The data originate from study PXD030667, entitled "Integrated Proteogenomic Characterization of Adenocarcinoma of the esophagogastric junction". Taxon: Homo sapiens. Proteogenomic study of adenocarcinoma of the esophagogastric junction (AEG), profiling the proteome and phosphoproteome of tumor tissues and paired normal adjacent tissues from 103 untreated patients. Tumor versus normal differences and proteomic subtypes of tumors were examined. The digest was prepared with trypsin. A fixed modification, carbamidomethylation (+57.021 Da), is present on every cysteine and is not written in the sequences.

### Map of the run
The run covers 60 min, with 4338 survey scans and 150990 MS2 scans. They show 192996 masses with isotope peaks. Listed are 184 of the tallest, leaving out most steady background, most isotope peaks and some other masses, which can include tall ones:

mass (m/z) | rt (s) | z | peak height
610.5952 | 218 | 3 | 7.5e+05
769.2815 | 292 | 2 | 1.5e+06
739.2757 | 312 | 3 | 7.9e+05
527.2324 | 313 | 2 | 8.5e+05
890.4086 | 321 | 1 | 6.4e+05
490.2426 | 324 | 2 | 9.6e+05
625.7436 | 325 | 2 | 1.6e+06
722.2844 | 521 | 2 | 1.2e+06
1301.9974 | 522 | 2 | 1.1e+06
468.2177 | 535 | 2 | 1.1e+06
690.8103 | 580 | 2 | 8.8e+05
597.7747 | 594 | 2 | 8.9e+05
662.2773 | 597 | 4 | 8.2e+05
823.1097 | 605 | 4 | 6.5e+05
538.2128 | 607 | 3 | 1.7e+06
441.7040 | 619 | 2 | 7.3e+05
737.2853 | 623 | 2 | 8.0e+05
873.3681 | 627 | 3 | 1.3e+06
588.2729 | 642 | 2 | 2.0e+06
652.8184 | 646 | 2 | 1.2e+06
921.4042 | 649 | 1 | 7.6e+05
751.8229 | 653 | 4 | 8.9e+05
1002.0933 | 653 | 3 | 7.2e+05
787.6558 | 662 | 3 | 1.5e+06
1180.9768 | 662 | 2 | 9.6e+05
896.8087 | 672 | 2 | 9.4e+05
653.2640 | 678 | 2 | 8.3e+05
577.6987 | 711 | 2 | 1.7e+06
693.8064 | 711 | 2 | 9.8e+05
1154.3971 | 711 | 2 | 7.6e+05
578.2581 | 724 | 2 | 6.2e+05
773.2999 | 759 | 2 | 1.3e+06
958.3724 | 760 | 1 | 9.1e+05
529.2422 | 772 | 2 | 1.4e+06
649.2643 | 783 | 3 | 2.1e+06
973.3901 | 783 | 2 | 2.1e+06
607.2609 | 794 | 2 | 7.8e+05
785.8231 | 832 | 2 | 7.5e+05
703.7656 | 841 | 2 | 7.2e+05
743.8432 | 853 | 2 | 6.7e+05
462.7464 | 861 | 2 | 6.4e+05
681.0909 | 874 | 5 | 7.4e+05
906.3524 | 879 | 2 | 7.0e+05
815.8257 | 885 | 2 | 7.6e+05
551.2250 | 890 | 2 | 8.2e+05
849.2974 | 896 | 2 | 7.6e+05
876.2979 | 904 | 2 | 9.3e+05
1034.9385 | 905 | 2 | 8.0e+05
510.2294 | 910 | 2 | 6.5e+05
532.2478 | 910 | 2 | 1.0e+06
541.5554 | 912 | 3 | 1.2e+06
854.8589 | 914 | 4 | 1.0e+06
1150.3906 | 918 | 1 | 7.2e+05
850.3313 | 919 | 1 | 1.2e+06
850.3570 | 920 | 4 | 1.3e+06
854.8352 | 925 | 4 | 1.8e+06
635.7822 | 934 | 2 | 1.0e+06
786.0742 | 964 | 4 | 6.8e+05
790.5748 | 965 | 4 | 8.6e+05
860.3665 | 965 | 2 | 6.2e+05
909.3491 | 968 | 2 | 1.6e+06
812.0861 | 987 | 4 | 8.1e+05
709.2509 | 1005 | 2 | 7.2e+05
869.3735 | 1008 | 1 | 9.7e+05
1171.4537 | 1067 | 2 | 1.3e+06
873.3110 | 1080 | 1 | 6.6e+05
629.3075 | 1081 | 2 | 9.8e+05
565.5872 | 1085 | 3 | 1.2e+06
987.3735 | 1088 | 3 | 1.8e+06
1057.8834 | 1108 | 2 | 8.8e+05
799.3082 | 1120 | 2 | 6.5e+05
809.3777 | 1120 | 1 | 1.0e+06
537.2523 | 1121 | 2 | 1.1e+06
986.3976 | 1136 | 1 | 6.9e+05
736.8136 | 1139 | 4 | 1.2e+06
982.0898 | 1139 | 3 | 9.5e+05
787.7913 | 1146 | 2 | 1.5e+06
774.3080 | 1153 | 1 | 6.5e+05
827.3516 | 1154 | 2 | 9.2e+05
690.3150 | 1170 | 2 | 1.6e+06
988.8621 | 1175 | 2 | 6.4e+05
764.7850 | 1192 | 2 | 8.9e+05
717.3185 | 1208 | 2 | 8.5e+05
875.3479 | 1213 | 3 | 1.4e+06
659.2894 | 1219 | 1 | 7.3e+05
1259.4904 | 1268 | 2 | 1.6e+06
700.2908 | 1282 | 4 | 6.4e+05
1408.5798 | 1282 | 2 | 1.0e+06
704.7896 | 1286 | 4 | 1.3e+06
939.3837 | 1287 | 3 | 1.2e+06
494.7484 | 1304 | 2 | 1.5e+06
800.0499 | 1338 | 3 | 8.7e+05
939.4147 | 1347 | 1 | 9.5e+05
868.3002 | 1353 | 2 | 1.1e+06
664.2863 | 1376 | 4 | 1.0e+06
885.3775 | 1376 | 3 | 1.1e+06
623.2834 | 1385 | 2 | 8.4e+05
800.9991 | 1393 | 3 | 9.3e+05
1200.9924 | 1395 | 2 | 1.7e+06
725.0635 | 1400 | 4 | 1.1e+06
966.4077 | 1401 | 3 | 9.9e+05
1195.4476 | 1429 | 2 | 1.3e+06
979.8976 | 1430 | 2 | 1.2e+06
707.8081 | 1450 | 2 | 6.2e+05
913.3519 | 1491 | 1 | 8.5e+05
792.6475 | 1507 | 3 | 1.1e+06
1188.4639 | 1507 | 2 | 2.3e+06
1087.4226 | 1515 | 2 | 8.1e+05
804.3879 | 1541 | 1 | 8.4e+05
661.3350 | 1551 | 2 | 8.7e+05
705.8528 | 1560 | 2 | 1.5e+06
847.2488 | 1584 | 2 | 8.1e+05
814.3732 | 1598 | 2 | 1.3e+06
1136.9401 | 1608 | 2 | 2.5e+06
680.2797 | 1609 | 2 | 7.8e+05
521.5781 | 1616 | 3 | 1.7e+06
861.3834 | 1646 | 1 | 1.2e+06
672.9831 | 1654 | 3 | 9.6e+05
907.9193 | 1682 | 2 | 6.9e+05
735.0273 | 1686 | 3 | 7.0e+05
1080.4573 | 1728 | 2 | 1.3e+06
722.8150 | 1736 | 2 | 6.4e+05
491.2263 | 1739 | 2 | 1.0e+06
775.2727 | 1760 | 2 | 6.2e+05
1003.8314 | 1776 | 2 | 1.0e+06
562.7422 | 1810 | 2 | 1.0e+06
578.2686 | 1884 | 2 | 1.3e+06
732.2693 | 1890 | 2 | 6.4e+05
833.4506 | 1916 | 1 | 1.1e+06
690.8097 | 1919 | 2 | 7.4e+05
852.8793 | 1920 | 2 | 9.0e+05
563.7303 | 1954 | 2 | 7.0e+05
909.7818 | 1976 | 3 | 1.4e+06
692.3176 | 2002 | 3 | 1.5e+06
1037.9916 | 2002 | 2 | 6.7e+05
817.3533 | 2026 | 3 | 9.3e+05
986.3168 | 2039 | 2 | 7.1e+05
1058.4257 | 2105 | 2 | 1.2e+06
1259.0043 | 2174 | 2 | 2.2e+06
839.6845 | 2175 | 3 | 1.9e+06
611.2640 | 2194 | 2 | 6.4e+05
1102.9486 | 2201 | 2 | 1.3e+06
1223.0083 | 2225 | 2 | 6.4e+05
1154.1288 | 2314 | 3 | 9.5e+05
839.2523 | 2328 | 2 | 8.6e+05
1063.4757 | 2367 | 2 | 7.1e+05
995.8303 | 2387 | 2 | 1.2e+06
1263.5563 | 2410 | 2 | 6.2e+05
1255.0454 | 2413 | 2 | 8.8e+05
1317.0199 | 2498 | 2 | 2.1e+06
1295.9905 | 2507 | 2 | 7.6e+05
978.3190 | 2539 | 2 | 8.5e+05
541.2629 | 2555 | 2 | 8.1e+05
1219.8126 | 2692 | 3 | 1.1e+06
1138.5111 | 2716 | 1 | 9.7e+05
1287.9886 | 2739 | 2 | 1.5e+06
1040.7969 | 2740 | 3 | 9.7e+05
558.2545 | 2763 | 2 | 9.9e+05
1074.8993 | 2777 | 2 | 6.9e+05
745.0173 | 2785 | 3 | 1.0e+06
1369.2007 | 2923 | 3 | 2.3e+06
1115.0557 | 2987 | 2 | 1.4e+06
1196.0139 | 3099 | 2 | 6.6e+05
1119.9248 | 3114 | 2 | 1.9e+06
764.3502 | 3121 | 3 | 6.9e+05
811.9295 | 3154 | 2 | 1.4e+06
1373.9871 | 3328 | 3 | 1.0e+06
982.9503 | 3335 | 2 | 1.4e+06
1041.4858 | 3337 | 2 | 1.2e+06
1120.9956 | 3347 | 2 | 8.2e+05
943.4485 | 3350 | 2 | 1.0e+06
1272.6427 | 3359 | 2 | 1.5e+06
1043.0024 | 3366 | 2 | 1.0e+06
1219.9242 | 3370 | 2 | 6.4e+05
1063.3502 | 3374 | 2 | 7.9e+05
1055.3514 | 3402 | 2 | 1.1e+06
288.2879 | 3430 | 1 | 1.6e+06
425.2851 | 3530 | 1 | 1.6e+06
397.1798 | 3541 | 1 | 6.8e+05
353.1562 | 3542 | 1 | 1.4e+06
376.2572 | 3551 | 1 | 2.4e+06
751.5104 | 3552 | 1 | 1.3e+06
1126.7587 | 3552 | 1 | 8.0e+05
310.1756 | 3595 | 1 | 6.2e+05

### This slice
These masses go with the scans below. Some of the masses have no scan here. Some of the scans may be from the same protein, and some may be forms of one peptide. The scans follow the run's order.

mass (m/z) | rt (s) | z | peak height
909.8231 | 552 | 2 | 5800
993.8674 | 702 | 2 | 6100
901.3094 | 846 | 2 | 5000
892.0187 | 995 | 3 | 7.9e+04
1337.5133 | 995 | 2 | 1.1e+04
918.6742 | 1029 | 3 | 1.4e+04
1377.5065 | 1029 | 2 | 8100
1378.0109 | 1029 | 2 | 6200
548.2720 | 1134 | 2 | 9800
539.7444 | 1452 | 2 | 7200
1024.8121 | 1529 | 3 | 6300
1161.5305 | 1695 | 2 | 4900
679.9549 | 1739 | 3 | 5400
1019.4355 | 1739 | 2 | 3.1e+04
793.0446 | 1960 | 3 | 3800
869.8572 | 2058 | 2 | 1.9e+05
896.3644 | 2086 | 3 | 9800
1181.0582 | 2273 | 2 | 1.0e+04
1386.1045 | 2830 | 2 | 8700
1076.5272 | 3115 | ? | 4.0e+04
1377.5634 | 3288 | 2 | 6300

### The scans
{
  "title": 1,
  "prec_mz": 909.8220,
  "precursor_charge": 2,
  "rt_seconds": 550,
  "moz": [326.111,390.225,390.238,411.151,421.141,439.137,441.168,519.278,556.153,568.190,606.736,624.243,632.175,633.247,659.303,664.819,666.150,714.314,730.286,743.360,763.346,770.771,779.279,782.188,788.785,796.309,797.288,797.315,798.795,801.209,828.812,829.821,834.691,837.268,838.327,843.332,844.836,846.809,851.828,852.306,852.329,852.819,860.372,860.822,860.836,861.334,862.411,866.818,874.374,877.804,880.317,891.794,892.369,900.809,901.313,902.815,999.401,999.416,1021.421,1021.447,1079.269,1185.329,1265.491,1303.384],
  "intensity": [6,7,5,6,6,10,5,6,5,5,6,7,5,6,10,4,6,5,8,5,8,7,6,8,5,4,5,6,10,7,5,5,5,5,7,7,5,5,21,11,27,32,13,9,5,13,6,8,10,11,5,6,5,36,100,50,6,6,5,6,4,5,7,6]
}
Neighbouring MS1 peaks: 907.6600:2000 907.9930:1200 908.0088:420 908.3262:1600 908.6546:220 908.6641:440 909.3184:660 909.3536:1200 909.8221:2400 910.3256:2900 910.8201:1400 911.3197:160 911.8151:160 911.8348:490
Top hit: QDT[+79.9663]EEDEEEDEKDK
Confidence in the match: probable, 90%
From: Nuclear migration protein nudC (NUDC, Q9Y266)
Fragment matches:
* 901.313 = precursor-NH3²⁺
* 900.809 = precursor-H2O²⁺
* 874.374 = y7-H2O
* 763.346 = y6
* 1265.491 = y10
* 624.243 = y10-H2O²⁺
* 633.247 = y10²⁺
* 779.279 = y12-H2O²⁺
* 519.278 = y4
* 666.150 = b5-NH3
* 837.268 = y13-NH3²⁺
* 860.836 = precursor-H3PO4²⁺
* 1185.329 = b9
* 390.238 = y3
* 892.369 = y7
* 1021.421 = y8

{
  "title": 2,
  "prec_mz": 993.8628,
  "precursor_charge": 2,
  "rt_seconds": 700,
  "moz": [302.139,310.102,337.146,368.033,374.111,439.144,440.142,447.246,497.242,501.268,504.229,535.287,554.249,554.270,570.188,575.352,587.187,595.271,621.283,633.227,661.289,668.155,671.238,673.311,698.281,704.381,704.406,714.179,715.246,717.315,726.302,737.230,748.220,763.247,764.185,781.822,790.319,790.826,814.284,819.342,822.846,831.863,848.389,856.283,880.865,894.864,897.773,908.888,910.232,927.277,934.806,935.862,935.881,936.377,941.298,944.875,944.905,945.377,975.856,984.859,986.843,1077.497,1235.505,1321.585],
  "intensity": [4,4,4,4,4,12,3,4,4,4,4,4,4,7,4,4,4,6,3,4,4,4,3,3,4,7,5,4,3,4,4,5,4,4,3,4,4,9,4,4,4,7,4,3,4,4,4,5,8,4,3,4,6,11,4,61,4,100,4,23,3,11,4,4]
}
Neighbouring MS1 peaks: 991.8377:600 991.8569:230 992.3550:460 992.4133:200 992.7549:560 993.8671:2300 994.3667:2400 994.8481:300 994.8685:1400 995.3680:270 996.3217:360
Top hit: [-17.0265]-QDT[+79.9663]EEDEEEDEKDKGK
Confidence in the match: confident, 99%
From: Nuclear migration protein nudC (NUDC, Q9Y266)
Fragment matches:
* 945.377 = precursor-H3PO4²⁺ isotope
* 944.875 = precursor-H3PO4²⁺
* 984.859 = precursor-H2O²⁺
* 439.144 = b4-H3PO4
* 1077.497 = y9
* 910.232 = b7
* 831.863 = y14-H3PO4²⁺
* 595.271 = y10-NH3²⁺
* 704.406 = y6
* 941.298 = b8-H3PO4
* 790.319 = y13²⁺
* 575.352 = y5
* 1321.585 = y11
* 501.268 = internal-EKDK
* 781.822 = y13-NH3²⁺
* 310.102 = b3-H3PO4
* 661.289 = y11²⁺

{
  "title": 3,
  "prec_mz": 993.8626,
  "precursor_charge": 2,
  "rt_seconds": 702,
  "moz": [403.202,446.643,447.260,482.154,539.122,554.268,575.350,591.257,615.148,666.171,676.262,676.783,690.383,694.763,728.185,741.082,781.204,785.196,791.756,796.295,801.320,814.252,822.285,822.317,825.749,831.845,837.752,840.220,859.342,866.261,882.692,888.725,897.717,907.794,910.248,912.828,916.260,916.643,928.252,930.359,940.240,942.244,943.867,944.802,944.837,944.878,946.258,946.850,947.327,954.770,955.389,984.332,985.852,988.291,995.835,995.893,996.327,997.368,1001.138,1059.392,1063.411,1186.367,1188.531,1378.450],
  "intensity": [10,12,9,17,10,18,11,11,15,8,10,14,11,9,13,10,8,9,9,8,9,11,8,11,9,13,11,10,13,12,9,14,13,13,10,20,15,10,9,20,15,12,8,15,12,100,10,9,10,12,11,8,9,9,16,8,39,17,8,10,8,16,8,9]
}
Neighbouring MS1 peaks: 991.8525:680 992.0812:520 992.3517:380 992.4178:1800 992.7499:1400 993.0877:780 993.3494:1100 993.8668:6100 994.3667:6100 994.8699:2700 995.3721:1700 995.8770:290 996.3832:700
Top hit: [-17.0265]-QDT[+79.9663]EEDEEEDEKDKGK
Confidence in the match: probable, 90%
From: Nuclear migration protein nudC (NUDC, Q9Y266)
Fragment matches:
* 944.878 = precursor-H3PO4²⁺
* 831.845 = y14-H3PO4²⁺
* 575.350 = y5
* 910.248 = b7
* 447.260 = y4
* 666.171 = b5
* 1188.531 = y10-H2O
* 781.204 = b6

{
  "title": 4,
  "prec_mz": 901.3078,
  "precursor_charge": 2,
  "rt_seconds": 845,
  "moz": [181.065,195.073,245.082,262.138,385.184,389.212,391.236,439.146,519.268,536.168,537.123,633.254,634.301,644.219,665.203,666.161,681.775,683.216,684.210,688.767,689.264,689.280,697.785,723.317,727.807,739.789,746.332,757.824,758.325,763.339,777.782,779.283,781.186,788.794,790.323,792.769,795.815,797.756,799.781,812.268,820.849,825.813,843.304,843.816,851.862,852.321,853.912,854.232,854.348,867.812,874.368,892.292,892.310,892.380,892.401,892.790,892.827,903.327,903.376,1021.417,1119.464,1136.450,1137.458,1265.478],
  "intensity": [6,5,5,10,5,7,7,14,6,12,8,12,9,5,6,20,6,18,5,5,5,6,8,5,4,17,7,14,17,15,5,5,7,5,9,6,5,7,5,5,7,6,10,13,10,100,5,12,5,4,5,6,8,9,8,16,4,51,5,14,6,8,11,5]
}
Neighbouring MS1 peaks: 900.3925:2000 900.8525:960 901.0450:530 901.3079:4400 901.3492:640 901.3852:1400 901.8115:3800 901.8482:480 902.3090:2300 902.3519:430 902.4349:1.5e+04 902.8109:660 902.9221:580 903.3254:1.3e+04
Against scan 1, this peptide measures about 17.03 Da lighter. Recurring here: scan 1's y4, y6, y7, y8, y10 and y10²⁺.
Top hit: [-17.0265]-QDT[+79.9663]EEDEEEDEKDK
Confidence in the match: confident, 98%
From: Nuclear migration protein nudC (NUDC, Q9Y266)
Fragment matches:
* 852.321 = precursor-H3PO4²⁺
* 666.161 = b5
* 683.216 = b6-H3PO4
* 892.790 = precursor-NH3²⁺
* 763.339 = y6
* 1021.417 = y8
* 439.146 = b4-H3PO4
* 633.254 = y10²⁺
* 1137.458 = y9 isotope
* 262.138 = y2
* 634.301 = y5
* 892.380 = y7
* 1136.450 = y9
* 537.123 = b4
* 892.310 = precursor-H2O²⁺
* 781.186 = b6
* 519.268 = y4
* 689.264 = y11-NH3²⁺
* 1265.478 = y10
* 874.368 = y7-H2O
* 779.283 = y12-H2O²⁺
* 688.767 = y11-H2O²⁺

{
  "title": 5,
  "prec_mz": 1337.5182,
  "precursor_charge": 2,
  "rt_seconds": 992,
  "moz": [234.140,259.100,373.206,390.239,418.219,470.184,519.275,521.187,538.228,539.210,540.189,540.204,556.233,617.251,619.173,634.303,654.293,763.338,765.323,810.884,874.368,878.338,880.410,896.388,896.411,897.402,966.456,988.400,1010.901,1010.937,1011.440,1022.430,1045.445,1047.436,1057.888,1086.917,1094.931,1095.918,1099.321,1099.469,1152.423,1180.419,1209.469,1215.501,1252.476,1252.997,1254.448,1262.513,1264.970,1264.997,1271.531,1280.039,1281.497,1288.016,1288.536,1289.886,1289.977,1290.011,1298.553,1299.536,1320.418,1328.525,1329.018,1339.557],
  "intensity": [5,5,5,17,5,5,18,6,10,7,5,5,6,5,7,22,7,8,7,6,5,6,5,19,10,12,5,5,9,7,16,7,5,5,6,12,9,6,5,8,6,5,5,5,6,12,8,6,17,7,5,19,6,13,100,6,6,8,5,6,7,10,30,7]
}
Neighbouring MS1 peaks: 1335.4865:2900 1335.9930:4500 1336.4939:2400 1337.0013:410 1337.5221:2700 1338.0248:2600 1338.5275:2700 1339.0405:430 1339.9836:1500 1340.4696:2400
Compared with scan 1, the neutral mass is about 855.39 Da heavier. Recurring here: that scan's y3, y4 and y6.
Top hit: NGSLDS[+79.9663]PGKQDTEEDEEEDEKDK
Confidence in the match: probable, 85%
Competing matches: another sequence or form - unlikely, 15%
From: Nuclear migration protein nudC (NUDC, Q9Y266)
Fragment matches:
* 1288.536 = precursor-H3PO4²⁺
* 1329.018 = precursor-NH3²⁺
* 634.303 = y5
* 519.275 = y4
* 390.239 = y3
* 1328.525 = precursor-H2O²⁺
* 763.338 = y6
* 1010.937 = y17²⁺
* 556.233 = b6-H3PO4
* 1262.513 = b12-H2O
* 874.368 = y7-H2O
* 966.456 = b10-H3PO4
* 1045.445 = y18-H3PO4²⁺
* 470.184 = b5-NH3
* 373.206 = y3-NH3
* 1215.501 = b22-H3PO4²⁺
* 259.100 = b3

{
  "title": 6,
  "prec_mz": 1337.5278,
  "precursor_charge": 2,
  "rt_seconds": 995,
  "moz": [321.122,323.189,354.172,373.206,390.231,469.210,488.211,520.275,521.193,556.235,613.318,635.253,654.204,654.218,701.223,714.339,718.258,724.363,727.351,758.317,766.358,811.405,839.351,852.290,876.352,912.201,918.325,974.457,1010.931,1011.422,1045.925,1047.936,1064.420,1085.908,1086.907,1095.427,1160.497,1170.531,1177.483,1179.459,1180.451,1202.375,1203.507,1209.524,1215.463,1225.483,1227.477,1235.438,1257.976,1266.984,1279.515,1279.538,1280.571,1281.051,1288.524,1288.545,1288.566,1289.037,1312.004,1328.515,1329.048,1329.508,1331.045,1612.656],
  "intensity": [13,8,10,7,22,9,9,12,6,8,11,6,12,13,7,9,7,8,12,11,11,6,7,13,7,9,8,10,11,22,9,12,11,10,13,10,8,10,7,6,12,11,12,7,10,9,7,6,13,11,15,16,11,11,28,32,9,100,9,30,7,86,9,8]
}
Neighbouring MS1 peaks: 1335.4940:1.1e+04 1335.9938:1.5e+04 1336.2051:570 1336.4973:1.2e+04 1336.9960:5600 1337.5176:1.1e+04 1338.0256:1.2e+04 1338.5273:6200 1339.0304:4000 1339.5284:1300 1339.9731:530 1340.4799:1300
Top hit: NGSLDS[+79.9663]PGKQDTEEDEEEDEKDK
Confidence in the match: possible, 45%
Competing matches: NGS[+79.9663]LDSPGKQDTEEDEEEDEKDK - unlikely, 15%; another sequence or form - possible, 40%
The doubt is over which residue is modified.
From: Nuclear migration protein nudC (NUDC, Q9Y266), if the peptide is right
Fragment matches (best match):
* 1288.545 = precursor-H3PO4²⁺
* 1328.515 = precursor-H2O²⁺
* 390.231 = y3
* 654.218 = b6
* 1064.420 = b10
* 1010.931 = y17²⁺
* 1215.463 = b22-H3PO4²⁺
* 1085.908 = y18-NH3²⁺
* 354.172 = b4-H2O
* 469.210 = b5-H2O
* 556.235 = b6-H3PO4
* 373.206 = y3-NH3
* 1179.459 = b11

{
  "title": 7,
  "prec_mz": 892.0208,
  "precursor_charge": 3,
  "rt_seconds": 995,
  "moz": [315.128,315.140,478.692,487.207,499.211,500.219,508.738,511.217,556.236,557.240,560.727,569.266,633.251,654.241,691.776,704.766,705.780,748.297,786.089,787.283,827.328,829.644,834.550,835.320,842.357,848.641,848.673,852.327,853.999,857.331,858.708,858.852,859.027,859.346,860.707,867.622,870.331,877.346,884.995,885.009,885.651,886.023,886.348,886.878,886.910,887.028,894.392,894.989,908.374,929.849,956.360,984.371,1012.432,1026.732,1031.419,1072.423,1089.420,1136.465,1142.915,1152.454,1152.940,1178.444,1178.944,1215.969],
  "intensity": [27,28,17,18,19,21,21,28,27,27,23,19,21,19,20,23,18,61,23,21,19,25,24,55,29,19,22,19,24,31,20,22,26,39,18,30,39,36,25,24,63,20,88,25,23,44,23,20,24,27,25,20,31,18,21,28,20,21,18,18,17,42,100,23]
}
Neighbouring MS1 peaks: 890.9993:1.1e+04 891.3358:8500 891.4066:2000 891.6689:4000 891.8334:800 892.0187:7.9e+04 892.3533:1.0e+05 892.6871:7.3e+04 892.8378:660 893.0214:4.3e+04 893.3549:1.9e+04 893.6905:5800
Top hit: NGSLDS[+79.9663]PGKQDTEEDEEEDEKDK
Confidence in the match: probable, 85%
Competing matches: NGS[+79.9663]LDSPGKQDTEEDEEEDEKDK - unlikely, 5%
The doubt is over which residue is modified.
From: Nuclear migration protein nudC (NUDC, Q9Y266)
Fragment matches (best match):
* 886.348 = precursor-NH3³⁺
* 748.297 = y12²⁺
* 859.346 = precursor-H3PO4³⁺
* 511.217 = y8²⁺
* 556.236 = b6-H3PO4
* 956.360 = b17²⁺
* 633.251 = y10²⁺
* 1136.465 = y9
* 886.023 = precursor-H2O³⁺
* 827.328 = b15²⁺
* 487.207 = b5
* 1142.915 = b20²⁺

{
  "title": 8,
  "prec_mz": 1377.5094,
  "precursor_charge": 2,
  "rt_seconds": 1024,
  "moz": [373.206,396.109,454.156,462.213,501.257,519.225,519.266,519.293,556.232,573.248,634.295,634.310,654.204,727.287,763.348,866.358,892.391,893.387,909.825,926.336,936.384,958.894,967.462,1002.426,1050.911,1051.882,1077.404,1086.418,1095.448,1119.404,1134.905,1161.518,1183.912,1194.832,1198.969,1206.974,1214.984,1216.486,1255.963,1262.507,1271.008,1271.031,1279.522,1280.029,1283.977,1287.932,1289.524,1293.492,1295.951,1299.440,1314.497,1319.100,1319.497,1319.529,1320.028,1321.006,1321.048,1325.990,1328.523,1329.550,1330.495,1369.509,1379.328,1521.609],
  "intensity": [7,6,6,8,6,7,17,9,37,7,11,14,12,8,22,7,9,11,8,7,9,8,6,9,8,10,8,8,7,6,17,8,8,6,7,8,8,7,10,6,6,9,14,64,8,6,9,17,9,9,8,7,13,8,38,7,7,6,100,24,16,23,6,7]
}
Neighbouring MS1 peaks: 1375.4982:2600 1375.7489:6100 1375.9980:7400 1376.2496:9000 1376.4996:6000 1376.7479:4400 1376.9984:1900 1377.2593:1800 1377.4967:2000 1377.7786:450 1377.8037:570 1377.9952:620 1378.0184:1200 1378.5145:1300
Relative to scan 5, the neutral mass is about 79.98 Da heavier. Shared peaks include that scan's y5 and y6. Shifted by that mass, divided by the ion's charge: that scan's y17²⁺ to 1050.911.
Top hit: NGSLDS[+79.9663]PGKQDT[+79.9663]EEDEEEDEKDK
Confidence in the match: likely, 80%
Competing matches: NGS[+79.9663]LDSPGKQDT[+79.9663]EEDEEEDEKDK - unlikely, 10%
The doubt is over which residue is modified.
From: Nuclear migration protein nudC (NUDC, Q9Y266)
Fragment matches (best match):
* 1328.523 = precursor-H3PO4²⁺
* 556.232 = b6-H3PO4
* 763.348 = y6
* 634.310 = y5
* 936.384 = b9
* 1295.951 = b22-NH3²⁺
* 892.391 = y7
* 909.825 = y14²⁺
* 1050.911 = y17²⁺
* 373.206 = y3-NH3
* 1262.507 = b12-H3PO4

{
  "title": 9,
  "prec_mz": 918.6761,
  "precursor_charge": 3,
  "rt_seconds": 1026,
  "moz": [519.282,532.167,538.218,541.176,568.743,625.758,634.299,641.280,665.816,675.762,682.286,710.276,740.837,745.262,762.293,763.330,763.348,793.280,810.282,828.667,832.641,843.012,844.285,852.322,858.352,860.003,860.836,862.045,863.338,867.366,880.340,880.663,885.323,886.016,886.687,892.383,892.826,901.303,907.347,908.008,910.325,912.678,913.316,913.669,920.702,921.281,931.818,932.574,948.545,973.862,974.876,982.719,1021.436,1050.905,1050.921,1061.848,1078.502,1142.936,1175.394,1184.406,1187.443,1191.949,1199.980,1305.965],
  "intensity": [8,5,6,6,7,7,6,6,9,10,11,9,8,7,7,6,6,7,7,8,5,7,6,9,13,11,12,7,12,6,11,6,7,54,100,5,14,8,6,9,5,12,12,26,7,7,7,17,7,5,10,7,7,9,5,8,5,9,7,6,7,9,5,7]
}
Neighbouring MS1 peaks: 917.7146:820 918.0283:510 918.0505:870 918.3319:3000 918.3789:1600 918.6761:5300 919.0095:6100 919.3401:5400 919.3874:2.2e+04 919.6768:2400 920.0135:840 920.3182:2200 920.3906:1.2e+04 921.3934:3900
Compared with scan 5, the neutral mass is about 79.98 Da heavier. The peaks in common include scan 5's y4, y5 and y6. Shifted by that mass, divided by the ion's charge: scan 5's y17²⁺ to 1050.905.
Top hit: NGSLDS[+79.9663]PGKQDT[+79.9663]EEDEEEDEKDK
Confidence in the match: probable, 90%
Competing matches: NGS[+79.9663]LDSPGKQDT[+79.9663]EEDEEEDEKDK - unlikely, 5%
The doubt is over which residue is modified.
From: Nuclear migration protein nudC (NUDC, Q9Y266)
Fragment matches (best match):
* 886.016 = precursor-H3PO4³⁺
* 912.678 = precursor-H2O³⁺
* 860.836 = y14-H3PO4²⁺
* 1142.936 = y19-H3PO4²⁺
* 1050.905 = y17²⁺
* 519.282 = y4
* 901.303 = y14-NH3²⁺
* 568.743 = y9²⁺
* 931.818 = b16²⁺
* 745.262 = b13²⁺
* 1021.436 = y8
* 763.348 = y6
* 880.663 = y22³⁺
* 634.299 = y5
* 832.641 = y20³⁺
* 973.862 = y15²⁺
* 892.383 = y7

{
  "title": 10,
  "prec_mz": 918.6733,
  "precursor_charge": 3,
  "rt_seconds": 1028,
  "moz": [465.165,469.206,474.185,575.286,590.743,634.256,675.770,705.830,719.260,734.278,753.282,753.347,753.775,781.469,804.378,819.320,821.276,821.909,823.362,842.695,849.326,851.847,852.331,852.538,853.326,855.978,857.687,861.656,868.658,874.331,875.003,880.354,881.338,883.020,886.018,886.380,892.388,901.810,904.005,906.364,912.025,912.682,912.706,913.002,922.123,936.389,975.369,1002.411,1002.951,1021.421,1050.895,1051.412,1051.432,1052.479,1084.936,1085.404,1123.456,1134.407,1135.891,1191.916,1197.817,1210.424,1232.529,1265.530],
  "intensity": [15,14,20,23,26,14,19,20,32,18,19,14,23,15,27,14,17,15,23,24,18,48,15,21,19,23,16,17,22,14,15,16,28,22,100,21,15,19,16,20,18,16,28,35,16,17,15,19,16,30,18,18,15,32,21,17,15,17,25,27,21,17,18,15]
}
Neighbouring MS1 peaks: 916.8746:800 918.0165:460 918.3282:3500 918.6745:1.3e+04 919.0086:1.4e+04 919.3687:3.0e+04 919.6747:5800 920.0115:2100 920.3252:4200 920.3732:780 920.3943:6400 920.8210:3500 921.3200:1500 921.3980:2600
Same precursor as scan 9 and at about the same time. Recurring here: that scan's y7, y8 and y17²⁺.
Top hit: NGSLDS[+79.9663]PGKQDT[+79.9663]EEDEEEDEKDK
Confidence in the match: likely, 80%
Competing matches: another sequence or form - unlikely, 20%
From: Nuclear migration protein nudC (NUDC, Q9Y266), if the peptide is right
Fragment matches:
* 886.018 = precursor-H3PO4³⁺
* 913.002 = precursor-NH3³⁺
* 1021.421 = y8
* 1191.916 = y19²⁺
* 1050.895 = y17²⁺
* 936.389 = b9
* 1134.407 = y18²⁺
* 1085.404 = y18-H3PO4²⁺
* 861.656 = y21³⁺
* 912.682 = precursor-H2O³⁺
* 892.388 = y7
* 469.206 = b5-H2O

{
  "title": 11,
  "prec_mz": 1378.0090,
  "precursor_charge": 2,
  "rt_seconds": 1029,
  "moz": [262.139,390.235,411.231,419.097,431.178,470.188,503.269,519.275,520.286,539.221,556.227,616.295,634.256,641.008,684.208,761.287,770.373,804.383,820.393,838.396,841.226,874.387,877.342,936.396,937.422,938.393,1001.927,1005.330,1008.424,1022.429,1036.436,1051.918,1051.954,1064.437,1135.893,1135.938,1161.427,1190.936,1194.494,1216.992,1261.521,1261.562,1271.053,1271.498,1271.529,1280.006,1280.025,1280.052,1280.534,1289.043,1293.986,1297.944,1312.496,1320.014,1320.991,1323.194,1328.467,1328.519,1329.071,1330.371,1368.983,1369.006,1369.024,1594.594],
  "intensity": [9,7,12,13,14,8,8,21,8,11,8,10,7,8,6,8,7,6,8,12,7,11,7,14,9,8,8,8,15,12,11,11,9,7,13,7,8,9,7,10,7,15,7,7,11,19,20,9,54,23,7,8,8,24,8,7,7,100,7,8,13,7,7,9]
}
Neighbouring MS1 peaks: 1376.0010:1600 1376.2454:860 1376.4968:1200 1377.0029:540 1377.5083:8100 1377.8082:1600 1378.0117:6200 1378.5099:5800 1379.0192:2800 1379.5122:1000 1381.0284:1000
Top hit: NGSLDS[+79.9663]PGKQDT[+79.9663]EEDEEEDEKDK selected as M+1
Confidence in the match: probable, 85%
Competing matches: another sequence or form - unlikely, 15%
From: Nuclear migration protein nudC (NUDC, Q9Y266)
Fragment matches:
* 1328.519 = precursor-H3PO4²⁺
* 519.275 = y4
* 838.396 = b9-H3PO4
* 411.231 = internal-PGKQ
* 874.387 = y7-H2O
* 1036.436 = a10
* 616.295 = y5-H2O
* 262.139 = y2
* 470.188 = b5-NH3
* 1001.927 = y17-H3PO4²⁺
* 556.227 = b6-H3PO4
* 1064.437 = b10
* 1271.498 = y22-H3PO4²⁺
* 1369.006 = precursor-NH3²⁺
* 390.235 = y3

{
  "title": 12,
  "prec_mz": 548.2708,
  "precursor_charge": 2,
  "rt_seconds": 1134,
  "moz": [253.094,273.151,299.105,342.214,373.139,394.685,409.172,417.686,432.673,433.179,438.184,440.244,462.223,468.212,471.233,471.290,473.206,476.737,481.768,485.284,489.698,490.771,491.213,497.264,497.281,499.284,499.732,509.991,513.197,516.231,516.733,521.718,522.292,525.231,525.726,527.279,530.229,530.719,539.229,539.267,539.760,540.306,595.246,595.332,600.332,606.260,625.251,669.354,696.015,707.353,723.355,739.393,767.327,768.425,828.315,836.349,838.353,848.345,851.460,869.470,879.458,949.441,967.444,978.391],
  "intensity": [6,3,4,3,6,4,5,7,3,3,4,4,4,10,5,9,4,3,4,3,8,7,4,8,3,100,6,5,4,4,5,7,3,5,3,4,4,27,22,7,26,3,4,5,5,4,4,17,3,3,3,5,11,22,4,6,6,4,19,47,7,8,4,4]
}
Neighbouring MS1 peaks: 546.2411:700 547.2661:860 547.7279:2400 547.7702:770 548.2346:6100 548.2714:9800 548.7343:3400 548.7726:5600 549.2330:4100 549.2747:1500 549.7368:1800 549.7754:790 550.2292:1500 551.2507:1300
Top hit: KTVS[+79.9663]EPNLK
Confidence in the match: confident, 99%
From: Histone deacetylase 7 (HDAC7, Q8WUI4)
Fragment matches:
* 499.284 = precursor-H3PO4²⁺
* 869.470 = y8-H3PO4
* 539.760 = precursor-NH3²⁺
* 768.425 = y7-H3PO4
* 851.460 = b8-H3PO4
* 669.354 = y6-H3PO4
* 767.327 = y6
* 471.290 = y4
* 949.441 = b8
* 539.267 = precursor-H2O²⁺
* 836.349 = b7
* 600.332 = y5
* 625.251 = b5
* 527.279 = b5-H3PO4
* 967.444 = y8

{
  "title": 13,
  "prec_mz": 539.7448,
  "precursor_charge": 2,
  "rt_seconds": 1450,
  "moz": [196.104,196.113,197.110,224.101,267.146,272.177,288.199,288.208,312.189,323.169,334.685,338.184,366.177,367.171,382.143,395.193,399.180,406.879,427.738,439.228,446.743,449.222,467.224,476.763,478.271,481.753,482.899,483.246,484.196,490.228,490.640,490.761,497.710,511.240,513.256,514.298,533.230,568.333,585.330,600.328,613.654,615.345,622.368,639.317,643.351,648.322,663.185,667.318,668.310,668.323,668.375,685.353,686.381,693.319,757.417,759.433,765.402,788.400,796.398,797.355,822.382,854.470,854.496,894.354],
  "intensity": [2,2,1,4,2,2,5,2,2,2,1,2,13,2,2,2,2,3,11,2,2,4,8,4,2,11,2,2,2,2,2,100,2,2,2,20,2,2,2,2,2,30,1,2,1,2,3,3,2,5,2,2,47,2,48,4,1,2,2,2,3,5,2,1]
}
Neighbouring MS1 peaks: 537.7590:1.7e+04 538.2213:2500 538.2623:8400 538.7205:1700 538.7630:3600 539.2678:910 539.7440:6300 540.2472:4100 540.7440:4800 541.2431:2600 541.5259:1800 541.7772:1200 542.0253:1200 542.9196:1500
Top hit: GS[+79.9663]PAATPEIR
Confidence in the match: confident, 99%
From: Myc box-dependent-interacting protein 1 (BIN1, O00499)
Fragment matches:
* 490.761 = precursor-H3PO4²⁺
* 757.417 = y7
* 686.381 = y6
* 615.345 = y5
* 514.298 = y4
* 366.177 = b5-H3PO4
* 427.738 = y8²⁺
* 467.224 = b6-H3PO4
* 288.199 = y2
* 854.470 = y8
* 224.101 = b3-H3PO4
* 693.319 = b8-H3PO4
* 511.240 = y9²⁺
* 668.375 = y6-H2O
* 334.685 = y6-H2O²⁺

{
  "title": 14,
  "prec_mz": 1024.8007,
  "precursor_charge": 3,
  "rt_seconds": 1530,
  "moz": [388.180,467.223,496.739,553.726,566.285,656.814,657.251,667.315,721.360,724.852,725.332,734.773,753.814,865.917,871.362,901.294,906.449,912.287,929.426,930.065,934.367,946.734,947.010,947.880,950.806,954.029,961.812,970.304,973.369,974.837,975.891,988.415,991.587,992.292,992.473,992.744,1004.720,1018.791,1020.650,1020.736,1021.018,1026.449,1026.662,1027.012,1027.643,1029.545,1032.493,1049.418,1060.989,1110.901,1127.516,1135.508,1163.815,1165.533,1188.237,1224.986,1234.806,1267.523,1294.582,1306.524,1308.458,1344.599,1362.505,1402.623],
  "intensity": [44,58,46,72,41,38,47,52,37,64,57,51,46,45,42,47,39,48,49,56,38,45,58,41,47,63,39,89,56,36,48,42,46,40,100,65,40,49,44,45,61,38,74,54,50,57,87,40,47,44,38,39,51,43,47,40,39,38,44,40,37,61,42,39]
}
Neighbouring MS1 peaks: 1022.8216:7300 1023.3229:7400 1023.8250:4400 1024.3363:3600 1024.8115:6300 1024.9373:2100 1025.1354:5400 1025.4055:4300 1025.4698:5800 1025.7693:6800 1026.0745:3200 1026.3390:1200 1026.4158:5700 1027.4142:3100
Top hit: none found

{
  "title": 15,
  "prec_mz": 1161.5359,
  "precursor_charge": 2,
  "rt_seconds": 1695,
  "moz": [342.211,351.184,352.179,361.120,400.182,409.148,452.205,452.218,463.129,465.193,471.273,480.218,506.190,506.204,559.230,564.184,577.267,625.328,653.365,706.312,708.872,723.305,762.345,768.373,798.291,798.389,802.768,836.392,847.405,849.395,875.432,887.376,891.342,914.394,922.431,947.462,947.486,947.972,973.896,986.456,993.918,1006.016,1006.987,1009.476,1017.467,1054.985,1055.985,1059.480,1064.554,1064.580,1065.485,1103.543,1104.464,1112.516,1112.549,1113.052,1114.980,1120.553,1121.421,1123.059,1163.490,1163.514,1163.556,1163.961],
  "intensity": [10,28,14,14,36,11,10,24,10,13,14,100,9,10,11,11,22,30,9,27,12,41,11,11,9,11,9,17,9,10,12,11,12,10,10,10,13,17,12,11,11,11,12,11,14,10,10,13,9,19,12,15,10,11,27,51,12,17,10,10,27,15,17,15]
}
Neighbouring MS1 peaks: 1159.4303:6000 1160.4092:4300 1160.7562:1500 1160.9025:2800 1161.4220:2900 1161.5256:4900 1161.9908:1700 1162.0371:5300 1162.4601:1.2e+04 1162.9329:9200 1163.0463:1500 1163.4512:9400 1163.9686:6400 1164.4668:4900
Top hit: VNHEPEPAGGATPGATLPKS[+79.9663]PSQ
Confidence in the match: probable, 95%
From: Myc box-dependent-interacting protein 1 (BIN1, O00499)
Fragment matches:
* 480.218 = b4
* 1113.052 = precursor-H3PO4²⁺ isotope
* 723.305 = y6
* 400.182 = y4-H3PO4
* 625.328 = y6-H3PO4
* 706.312 = b6
* 1112.549 = precursor-H3PO4²⁺
* 577.267 = b5
* 1064.580 = y11-H3PO4
* 836.392 = y7
* 1059.480 = b11
* 947.486 = b20-H3PO4²⁺
* 1065.485 = y10
* 986.456 = y20²⁺
* 914.394 = b9-NH3
* 1054.985 = y21²⁺

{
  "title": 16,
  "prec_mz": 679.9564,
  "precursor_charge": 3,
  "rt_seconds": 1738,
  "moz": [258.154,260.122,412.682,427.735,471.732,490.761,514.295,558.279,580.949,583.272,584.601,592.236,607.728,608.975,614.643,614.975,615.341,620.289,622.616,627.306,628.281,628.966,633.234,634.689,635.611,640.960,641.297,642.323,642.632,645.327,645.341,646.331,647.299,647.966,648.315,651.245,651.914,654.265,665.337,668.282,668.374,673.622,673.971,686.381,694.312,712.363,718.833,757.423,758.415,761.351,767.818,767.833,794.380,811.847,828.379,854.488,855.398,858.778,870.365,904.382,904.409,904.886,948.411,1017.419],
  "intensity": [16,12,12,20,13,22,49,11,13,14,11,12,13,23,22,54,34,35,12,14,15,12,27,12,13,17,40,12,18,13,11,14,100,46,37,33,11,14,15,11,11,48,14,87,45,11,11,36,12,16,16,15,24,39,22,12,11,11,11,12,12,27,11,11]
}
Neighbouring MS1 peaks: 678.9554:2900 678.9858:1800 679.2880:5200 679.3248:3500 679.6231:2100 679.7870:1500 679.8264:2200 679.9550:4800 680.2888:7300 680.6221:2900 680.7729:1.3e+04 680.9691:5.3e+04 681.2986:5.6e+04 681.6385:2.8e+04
Against scan 13, the neutral mass is about 959.37 Da heavier. Recurring here: scan 13's y4, y5, y6, y7 and y8²⁺.
Top hit: GNKS[+79.9663]PSPPDGS[+79.9663]PAATPEIR
Confidence in the match: likely, 80%
Competing matches: GNKSPS[+79.9663]PPDGS[+79.9663]PAATPEIR - unlikely, 10%
The doubt is over which residue is modified.
From: Myc box-dependent-interacting protein 1 (BIN1, O00499)
Fragment matches (best match):
* 647.299 = precursor-H3PO4³⁺
* 686.381 = y6
* 514.295 = y4
* 694.312 = y13²⁺
* 757.423 = y7
* 615.341 = y5
* 651.245 = b6
* 633.234 = b6-H2O
* 490.761 = y10-H3PO4²⁺
* 427.735 = y8²⁺
* 645.327 = y13-H3PO4²⁺
* 592.236 = b12-H3PO4²⁺
* 668.374 = y6-H2O

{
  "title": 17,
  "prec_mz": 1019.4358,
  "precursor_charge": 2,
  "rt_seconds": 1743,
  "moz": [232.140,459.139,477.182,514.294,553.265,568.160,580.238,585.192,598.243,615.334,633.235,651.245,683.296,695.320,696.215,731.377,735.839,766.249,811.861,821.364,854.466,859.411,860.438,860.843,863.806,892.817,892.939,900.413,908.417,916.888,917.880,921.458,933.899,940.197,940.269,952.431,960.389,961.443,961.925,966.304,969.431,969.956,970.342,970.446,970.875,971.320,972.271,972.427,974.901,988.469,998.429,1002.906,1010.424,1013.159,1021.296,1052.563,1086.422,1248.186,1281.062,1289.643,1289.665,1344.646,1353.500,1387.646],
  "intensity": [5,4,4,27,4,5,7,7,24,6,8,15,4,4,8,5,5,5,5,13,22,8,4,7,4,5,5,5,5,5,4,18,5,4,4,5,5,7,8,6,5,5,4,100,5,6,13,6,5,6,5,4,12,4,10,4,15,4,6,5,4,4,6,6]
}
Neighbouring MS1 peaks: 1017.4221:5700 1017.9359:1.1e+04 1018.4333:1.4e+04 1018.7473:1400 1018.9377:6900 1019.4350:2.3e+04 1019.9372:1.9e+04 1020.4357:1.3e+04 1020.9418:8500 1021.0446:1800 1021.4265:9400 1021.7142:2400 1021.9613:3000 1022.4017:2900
Top hit: GNKS[+79.9663]PSPPDGS[+79.9663]PAATPEIR
Confidence in the match: possible, 60%
Competing matches: GNKSPS[+79.9663]PPDGS[+79.9663]PAATPEIR - unlikely, 30%
The doubt is over which residue is modified.
From: Myc box-dependent-interacting protein 1 (BIN1, O00499)
Fragment matches (best match):
* 970.446 = precursor-H3PO4²⁺
* 514.294 = y4
* 854.466 = y8
* 651.245 = b6
* 1086.422 = b11-H3PO4
* 1010.424 = precursor-H2O²⁺
* 633.235 = b6-H2O
* 860.843 = y16-H2O²⁺
* 933.899 = y17²⁺
* 1289.643 = y13-H3PO4
* 553.265 = b6-H3PO4

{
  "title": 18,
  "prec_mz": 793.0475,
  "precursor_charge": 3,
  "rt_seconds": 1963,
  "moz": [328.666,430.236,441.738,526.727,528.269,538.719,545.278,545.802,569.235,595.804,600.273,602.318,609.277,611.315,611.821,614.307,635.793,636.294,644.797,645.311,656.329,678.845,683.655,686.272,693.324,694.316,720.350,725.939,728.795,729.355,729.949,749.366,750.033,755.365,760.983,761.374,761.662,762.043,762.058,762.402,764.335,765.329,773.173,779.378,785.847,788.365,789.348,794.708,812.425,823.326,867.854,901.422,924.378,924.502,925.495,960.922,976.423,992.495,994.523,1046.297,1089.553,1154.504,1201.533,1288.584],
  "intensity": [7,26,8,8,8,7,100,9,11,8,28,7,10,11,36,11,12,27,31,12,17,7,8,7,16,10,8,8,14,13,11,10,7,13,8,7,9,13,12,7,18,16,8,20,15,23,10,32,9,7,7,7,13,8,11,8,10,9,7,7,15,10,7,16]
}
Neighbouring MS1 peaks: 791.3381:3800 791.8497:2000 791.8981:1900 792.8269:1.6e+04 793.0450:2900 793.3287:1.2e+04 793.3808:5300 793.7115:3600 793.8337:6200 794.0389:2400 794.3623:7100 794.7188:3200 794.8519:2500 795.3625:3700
Top hit: TRS[+79.9663]EPLPPSATAPPPPGPM[+15.9949]QPR
Confidence in the match: unlikely, 35%
Competing matches: T[+79.9663]RSEPLPPSATAPPPPGPM[+15.9949]QPR - unlikely, 20%; another sequence or form - possible, 45%
The doubt is over which residue is modified.
From: Histone deacetylase 7 (HDAC7, Q8WUI4), if the peptide is right
Fragment matches (best match):
* 545.278 = y10²⁺
* 644.797 = b12²⁺
* 600.273 = b11-H2O²⁺
* 636.294 = b12-NH3²⁺
* 764.335 = b6
* 1288.584 = b12
* 693.324 = b13²⁺
* 1089.553 = y10
* 635.793 = b12-H2O²⁺
* 609.277 = b11²⁺
* 992.495 = y9
* 595.804 = b12-H3PO4²⁺

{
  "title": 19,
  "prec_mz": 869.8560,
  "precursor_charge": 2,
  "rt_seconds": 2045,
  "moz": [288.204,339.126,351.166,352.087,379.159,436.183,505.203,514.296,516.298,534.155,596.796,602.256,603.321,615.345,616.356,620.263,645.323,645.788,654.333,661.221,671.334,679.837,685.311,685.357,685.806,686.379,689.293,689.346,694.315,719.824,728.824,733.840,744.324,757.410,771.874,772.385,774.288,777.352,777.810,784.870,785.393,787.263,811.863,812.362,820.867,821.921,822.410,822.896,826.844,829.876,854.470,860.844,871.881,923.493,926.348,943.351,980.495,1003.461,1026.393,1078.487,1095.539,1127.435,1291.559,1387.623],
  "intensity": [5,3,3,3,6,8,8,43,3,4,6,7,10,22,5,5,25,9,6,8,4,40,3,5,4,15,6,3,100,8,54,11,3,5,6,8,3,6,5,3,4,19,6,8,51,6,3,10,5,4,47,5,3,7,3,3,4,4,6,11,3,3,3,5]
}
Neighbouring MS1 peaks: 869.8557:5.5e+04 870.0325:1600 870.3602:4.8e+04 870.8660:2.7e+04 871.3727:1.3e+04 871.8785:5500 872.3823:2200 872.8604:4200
Against scan 13, the neutral mass is about 660.22 Da heavier. Shared peaks include scan 13's y2, y4, y5, y6, y7 and y8.
Top hit: SPS[+79.9663]PPDGS[+79.9663]PAATPEIR
Confidence in the match: confident, 98%
From: Myc box-dependent-interacting protein 1 (BIN1, O00499)
Fragment matches:
* 694.315 = y13²⁺
* 728.824 = y14-H3PO4²⁺
* 820.867 = precursor-H3PO4²⁺
* 854.470 = y8
* 514.296 = y4
* 645.323 = y13-H3PO4²⁺
* 615.345 = y5
* 787.263 = b8-H3PO4
* 686.379 = y6
* 1078.487 = y10
* 645.788 = y12²⁺
* 661.221 = b6
* 923.493 = y9-H3PO4
* 777.352 = y15-H3PO4²⁺
* 596.796 = y12-H3PO4²⁺
* 1026.393 = b11-H3PO4
* 288.204 = y2
* 620.263 = b7-H3PO4
* 757.410 = y7
* 777.810 = y14²⁺
* 860.844 = precursor-H2O²⁺
* 1387.623 = y13
* 685.806 = y13-NH3²⁺
* 1003.461 = y9-H2O
* 534.155 = internal-PPDGS[+79.9663]
* 1127.435 = b12-H3PO4
* 685.311 = y13-H2O²⁺
* 1095.539 = y11-H3PO4
* 352.087 = b3
* 351.166 = b4-H3PO4

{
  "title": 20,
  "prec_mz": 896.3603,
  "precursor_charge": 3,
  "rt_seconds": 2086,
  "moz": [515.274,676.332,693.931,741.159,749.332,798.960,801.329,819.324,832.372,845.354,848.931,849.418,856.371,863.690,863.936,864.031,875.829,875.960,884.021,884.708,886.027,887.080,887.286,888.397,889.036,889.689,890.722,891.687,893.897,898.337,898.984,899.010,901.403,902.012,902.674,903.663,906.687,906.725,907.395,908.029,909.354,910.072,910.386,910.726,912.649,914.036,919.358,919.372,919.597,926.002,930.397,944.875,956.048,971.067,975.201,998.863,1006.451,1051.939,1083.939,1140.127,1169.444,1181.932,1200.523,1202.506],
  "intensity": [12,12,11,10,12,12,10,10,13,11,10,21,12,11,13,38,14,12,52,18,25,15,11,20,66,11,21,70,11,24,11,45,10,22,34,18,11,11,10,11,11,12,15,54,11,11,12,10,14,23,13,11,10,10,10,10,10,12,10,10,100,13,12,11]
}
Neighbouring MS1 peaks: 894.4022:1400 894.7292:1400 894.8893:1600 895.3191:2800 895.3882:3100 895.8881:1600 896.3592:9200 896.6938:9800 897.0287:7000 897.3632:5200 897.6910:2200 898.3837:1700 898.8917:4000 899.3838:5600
Top hit: no peptide assigned

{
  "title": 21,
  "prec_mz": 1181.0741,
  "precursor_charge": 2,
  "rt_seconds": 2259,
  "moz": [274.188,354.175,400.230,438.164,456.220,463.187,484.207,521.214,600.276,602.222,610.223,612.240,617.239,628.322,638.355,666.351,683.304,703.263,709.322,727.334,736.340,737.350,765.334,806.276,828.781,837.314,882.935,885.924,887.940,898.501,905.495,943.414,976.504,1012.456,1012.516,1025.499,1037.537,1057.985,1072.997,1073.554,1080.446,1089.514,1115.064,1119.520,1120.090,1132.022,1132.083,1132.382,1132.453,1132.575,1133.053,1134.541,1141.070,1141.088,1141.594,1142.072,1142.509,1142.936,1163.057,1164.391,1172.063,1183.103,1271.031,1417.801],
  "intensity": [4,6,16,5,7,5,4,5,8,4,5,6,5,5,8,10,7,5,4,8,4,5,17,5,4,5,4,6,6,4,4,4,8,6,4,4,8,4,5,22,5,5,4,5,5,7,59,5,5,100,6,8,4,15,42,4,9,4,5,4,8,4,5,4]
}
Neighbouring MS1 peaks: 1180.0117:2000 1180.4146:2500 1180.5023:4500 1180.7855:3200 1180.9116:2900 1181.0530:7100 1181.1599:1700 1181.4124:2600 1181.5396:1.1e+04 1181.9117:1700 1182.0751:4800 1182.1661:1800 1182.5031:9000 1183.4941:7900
Top hit: T[+79.9663]RSEPLPPSATAPPPPGPMQPR
Confidence in the match: possible, 55%
Competing matches: TRS[+79.9663]EPLPPSATAPPPPGPMQPR - unlikely, 25%; TRSEPLPPSAT[+79.9663]APPPPGPMQPR - unlikely, 5%; TRSEPLPPS[+79.9663]ATAPPPPGPMQPR - unlikely, 5%
The doubt is over which residue is modified.
From: Histone deacetylase 7 (HDAC7, Q8WUI4)
Fragment matches (best match):
* 1132.575 = precursor-H3PO4²⁺ isotope
* 1132.083 = precursor-H3PO4²⁺
* 1073.554 = y10
* 400.230 = y3
* 666.351 = b6-H3PO4
* 976.504 = y9
* 1172.063 = precursor-H2O²⁺
* 600.276 = b11-H2O²⁺
* 456.220 = b4-H3PO4
* 628.322 = y5
* 1012.516 = y20²⁺

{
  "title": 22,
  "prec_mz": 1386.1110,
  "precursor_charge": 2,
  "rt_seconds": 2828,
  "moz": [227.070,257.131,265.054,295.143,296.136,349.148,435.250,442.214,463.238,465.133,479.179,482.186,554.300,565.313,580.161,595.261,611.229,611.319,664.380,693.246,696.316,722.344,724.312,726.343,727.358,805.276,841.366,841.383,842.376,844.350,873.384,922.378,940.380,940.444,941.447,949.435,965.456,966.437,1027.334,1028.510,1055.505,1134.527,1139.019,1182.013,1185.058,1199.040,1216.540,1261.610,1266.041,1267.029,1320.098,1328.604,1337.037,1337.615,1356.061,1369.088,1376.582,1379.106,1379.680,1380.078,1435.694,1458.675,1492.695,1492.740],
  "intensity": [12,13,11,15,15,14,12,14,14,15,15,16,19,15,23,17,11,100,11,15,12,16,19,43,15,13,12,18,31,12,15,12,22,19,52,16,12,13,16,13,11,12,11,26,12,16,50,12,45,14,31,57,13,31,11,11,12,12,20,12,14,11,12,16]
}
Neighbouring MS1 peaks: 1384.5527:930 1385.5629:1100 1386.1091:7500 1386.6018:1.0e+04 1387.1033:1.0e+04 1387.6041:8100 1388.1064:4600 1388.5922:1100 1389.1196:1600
Top hit: QIPSAEDLET[+79.9663]DGGGPGQVVDDGLEHR
Confidence in the match: likely, 80%
Competing matches: QIPS[+79.9663]AEDLETDGGGPGQVVDDGLEHR - unlikely, 10%
The doubt is over which residue is modified.
From: Histone deacetylase 7 (HDAC7, Q8WUI4)
Fragment matches (best match):
* 611.319 = y5
* 1216.540 = y24-H3PO4²⁺
* 726.343 = y6
* 940.444 = y8
* 724.312 = b7-NH3
* 554.300 = y4
* 841.383 = y7
* 295.143 = y2-NH3
* 1435.694 = y14
* 966.437 = b9-NH3
* 965.456 = b9-H2O
* 1492.695 = y15

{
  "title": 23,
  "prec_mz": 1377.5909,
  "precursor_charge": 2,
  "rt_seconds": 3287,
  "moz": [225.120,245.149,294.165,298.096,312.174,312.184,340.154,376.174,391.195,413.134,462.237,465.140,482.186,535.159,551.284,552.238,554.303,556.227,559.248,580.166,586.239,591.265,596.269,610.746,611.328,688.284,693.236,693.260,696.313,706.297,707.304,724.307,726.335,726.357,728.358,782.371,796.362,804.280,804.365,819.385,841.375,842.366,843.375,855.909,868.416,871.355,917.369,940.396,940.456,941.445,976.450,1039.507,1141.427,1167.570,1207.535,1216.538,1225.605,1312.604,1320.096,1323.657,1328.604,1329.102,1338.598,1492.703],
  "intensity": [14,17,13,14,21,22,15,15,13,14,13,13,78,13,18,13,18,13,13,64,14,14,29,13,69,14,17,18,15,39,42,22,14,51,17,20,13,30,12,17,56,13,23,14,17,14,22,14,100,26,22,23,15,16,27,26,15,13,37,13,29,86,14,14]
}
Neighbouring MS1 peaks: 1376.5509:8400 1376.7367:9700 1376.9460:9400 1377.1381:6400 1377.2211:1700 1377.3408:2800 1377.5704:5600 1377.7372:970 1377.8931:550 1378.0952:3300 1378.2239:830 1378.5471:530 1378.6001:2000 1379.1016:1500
Top hit: [-17.0265]-QIPS[+79.9663]AEDLETDGGGPGQVVDDGLEHR
Confidence in the match: probable, 95%
From: Histone deacetylase 7 (HDAC7, Q8WUI4)
Fragment matches:
* 940.456 = y8
* 1329.102 = precursor-H3PO4²⁺ isotope
* 611.328 = y5
* 580.166 = internal-PS[+79.9663]AED
* 841.375 = y7
* 726.357 = y6
* 706.297 = b7-H3PO4
* 804.280 = b7
* 1328.604 = precursor-H3PO4²⁺
* 1216.538 = y24-H3PO4²⁺
* 1039.507 = y9
* 917.369 = b8
* 312.174 = y2
* 554.303 = y4
* 819.385 = b8-H3PO4
* 1167.570 = y10
* 225.120 = b2
* 1492.703 = y15
* 391.195 = b4-H3PO4
* 462.237 = b5-H3PO4
* 294.165 = y2-H2O
* 804.365 = y16²⁺

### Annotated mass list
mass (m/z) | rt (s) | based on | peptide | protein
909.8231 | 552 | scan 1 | QDT[+79.9663]EEDEEEDEKDK | NUDC
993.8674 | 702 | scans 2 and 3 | [-17.0265]-QDT[+79.9663]EEDEEEDEKDKGK | NUDC
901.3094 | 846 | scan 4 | [-17.0265]-QDT[+79.9663]EEDEEEDEKDK | NUDC
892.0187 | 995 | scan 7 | NGSLDS[+79.9663]PGKQDTEEDEEEDEKDK (site uncertain) | NUDC
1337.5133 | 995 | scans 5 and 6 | NGSLDS[+79.9663]PGKQDTEEDEEEDEKDK | NUDC
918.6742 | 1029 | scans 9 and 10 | NGSLDS[+79.9663]PGKQDT[+79.9663]EEDEEEDEKDK (site uncertain) | NUDC
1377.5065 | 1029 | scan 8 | NGSLDS[+79.9663]PGKQDT[+79.9663]EEDEEEDEKDK (site uncertain) | NUDC
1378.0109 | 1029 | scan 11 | NGSLDS[+79.9663]PGKQDT[+79.9663]EEDEEEDEKDK selected as M+1 | NUDC
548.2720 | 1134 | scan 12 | KTVS[+79.9663]EPNLK | HDAC7
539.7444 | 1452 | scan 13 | GS[+79.9663]PAATPEIR | BIN1
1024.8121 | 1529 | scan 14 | unknown | -
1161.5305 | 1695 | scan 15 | VNHEPEPAGGATPGATLPKS[+79.9663]PSQ | BIN1
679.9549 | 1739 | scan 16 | GNKS[+79.9663]PSPPDGS[+79.9663]PAATPEIR (site uncertain) | BIN1
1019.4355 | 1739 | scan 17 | GNKS[+79.9663]PSPPDGS[+79.9663]PAATPEIR (site uncertain) | BIN1
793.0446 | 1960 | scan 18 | TRS[+79.9663]EPLPPSATAPPPPGPM[+15.9949]QPR (only a guess) | HDAC7, if the peptide is right
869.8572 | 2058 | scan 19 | SPS[+79.9663]PPDGS[+79.9663]PAATPEIR | BIN1
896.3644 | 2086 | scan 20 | unknown | -
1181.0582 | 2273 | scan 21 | T[+79.9663]RSEPLPPSATAPPPPGPMQPR (site uncertain) | HDAC7
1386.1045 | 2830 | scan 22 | QIPSAEDLET[+79.9663]DGGGPGQVVDDGLEHR (site uncertain) | HDAC7
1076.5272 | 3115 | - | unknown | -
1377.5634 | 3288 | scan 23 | [-17.0265]-QIPS[+79.9663]AEDLETDGGGPGQVVDDGLEHR | HDAC7

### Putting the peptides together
- Scans 1, 2, 3, 4, 5, 7, 8, 9 and 11: 3 peptides of Nuclear migration protein nudC (NUDC, Q9Y266). These scans cover residues 134-158 of its 331 residues. Scans 6 and 10 may belong here too.
- Scans 12, 21, 22 and 23: 3 peptides of Histone deacetylase 7 (HDAC7, Q8WUI4). These scans cover residues 152-160, 356-377 and 402-427 of its 952 residues. Scan 18 may belong here too.
- Scans 13, 15, 16, 17 and 19: 4 peptides of Myc box-dependent-interacting protein 1 (BIN1, O00499). These scans cover residues 293-334 of its 593 residues.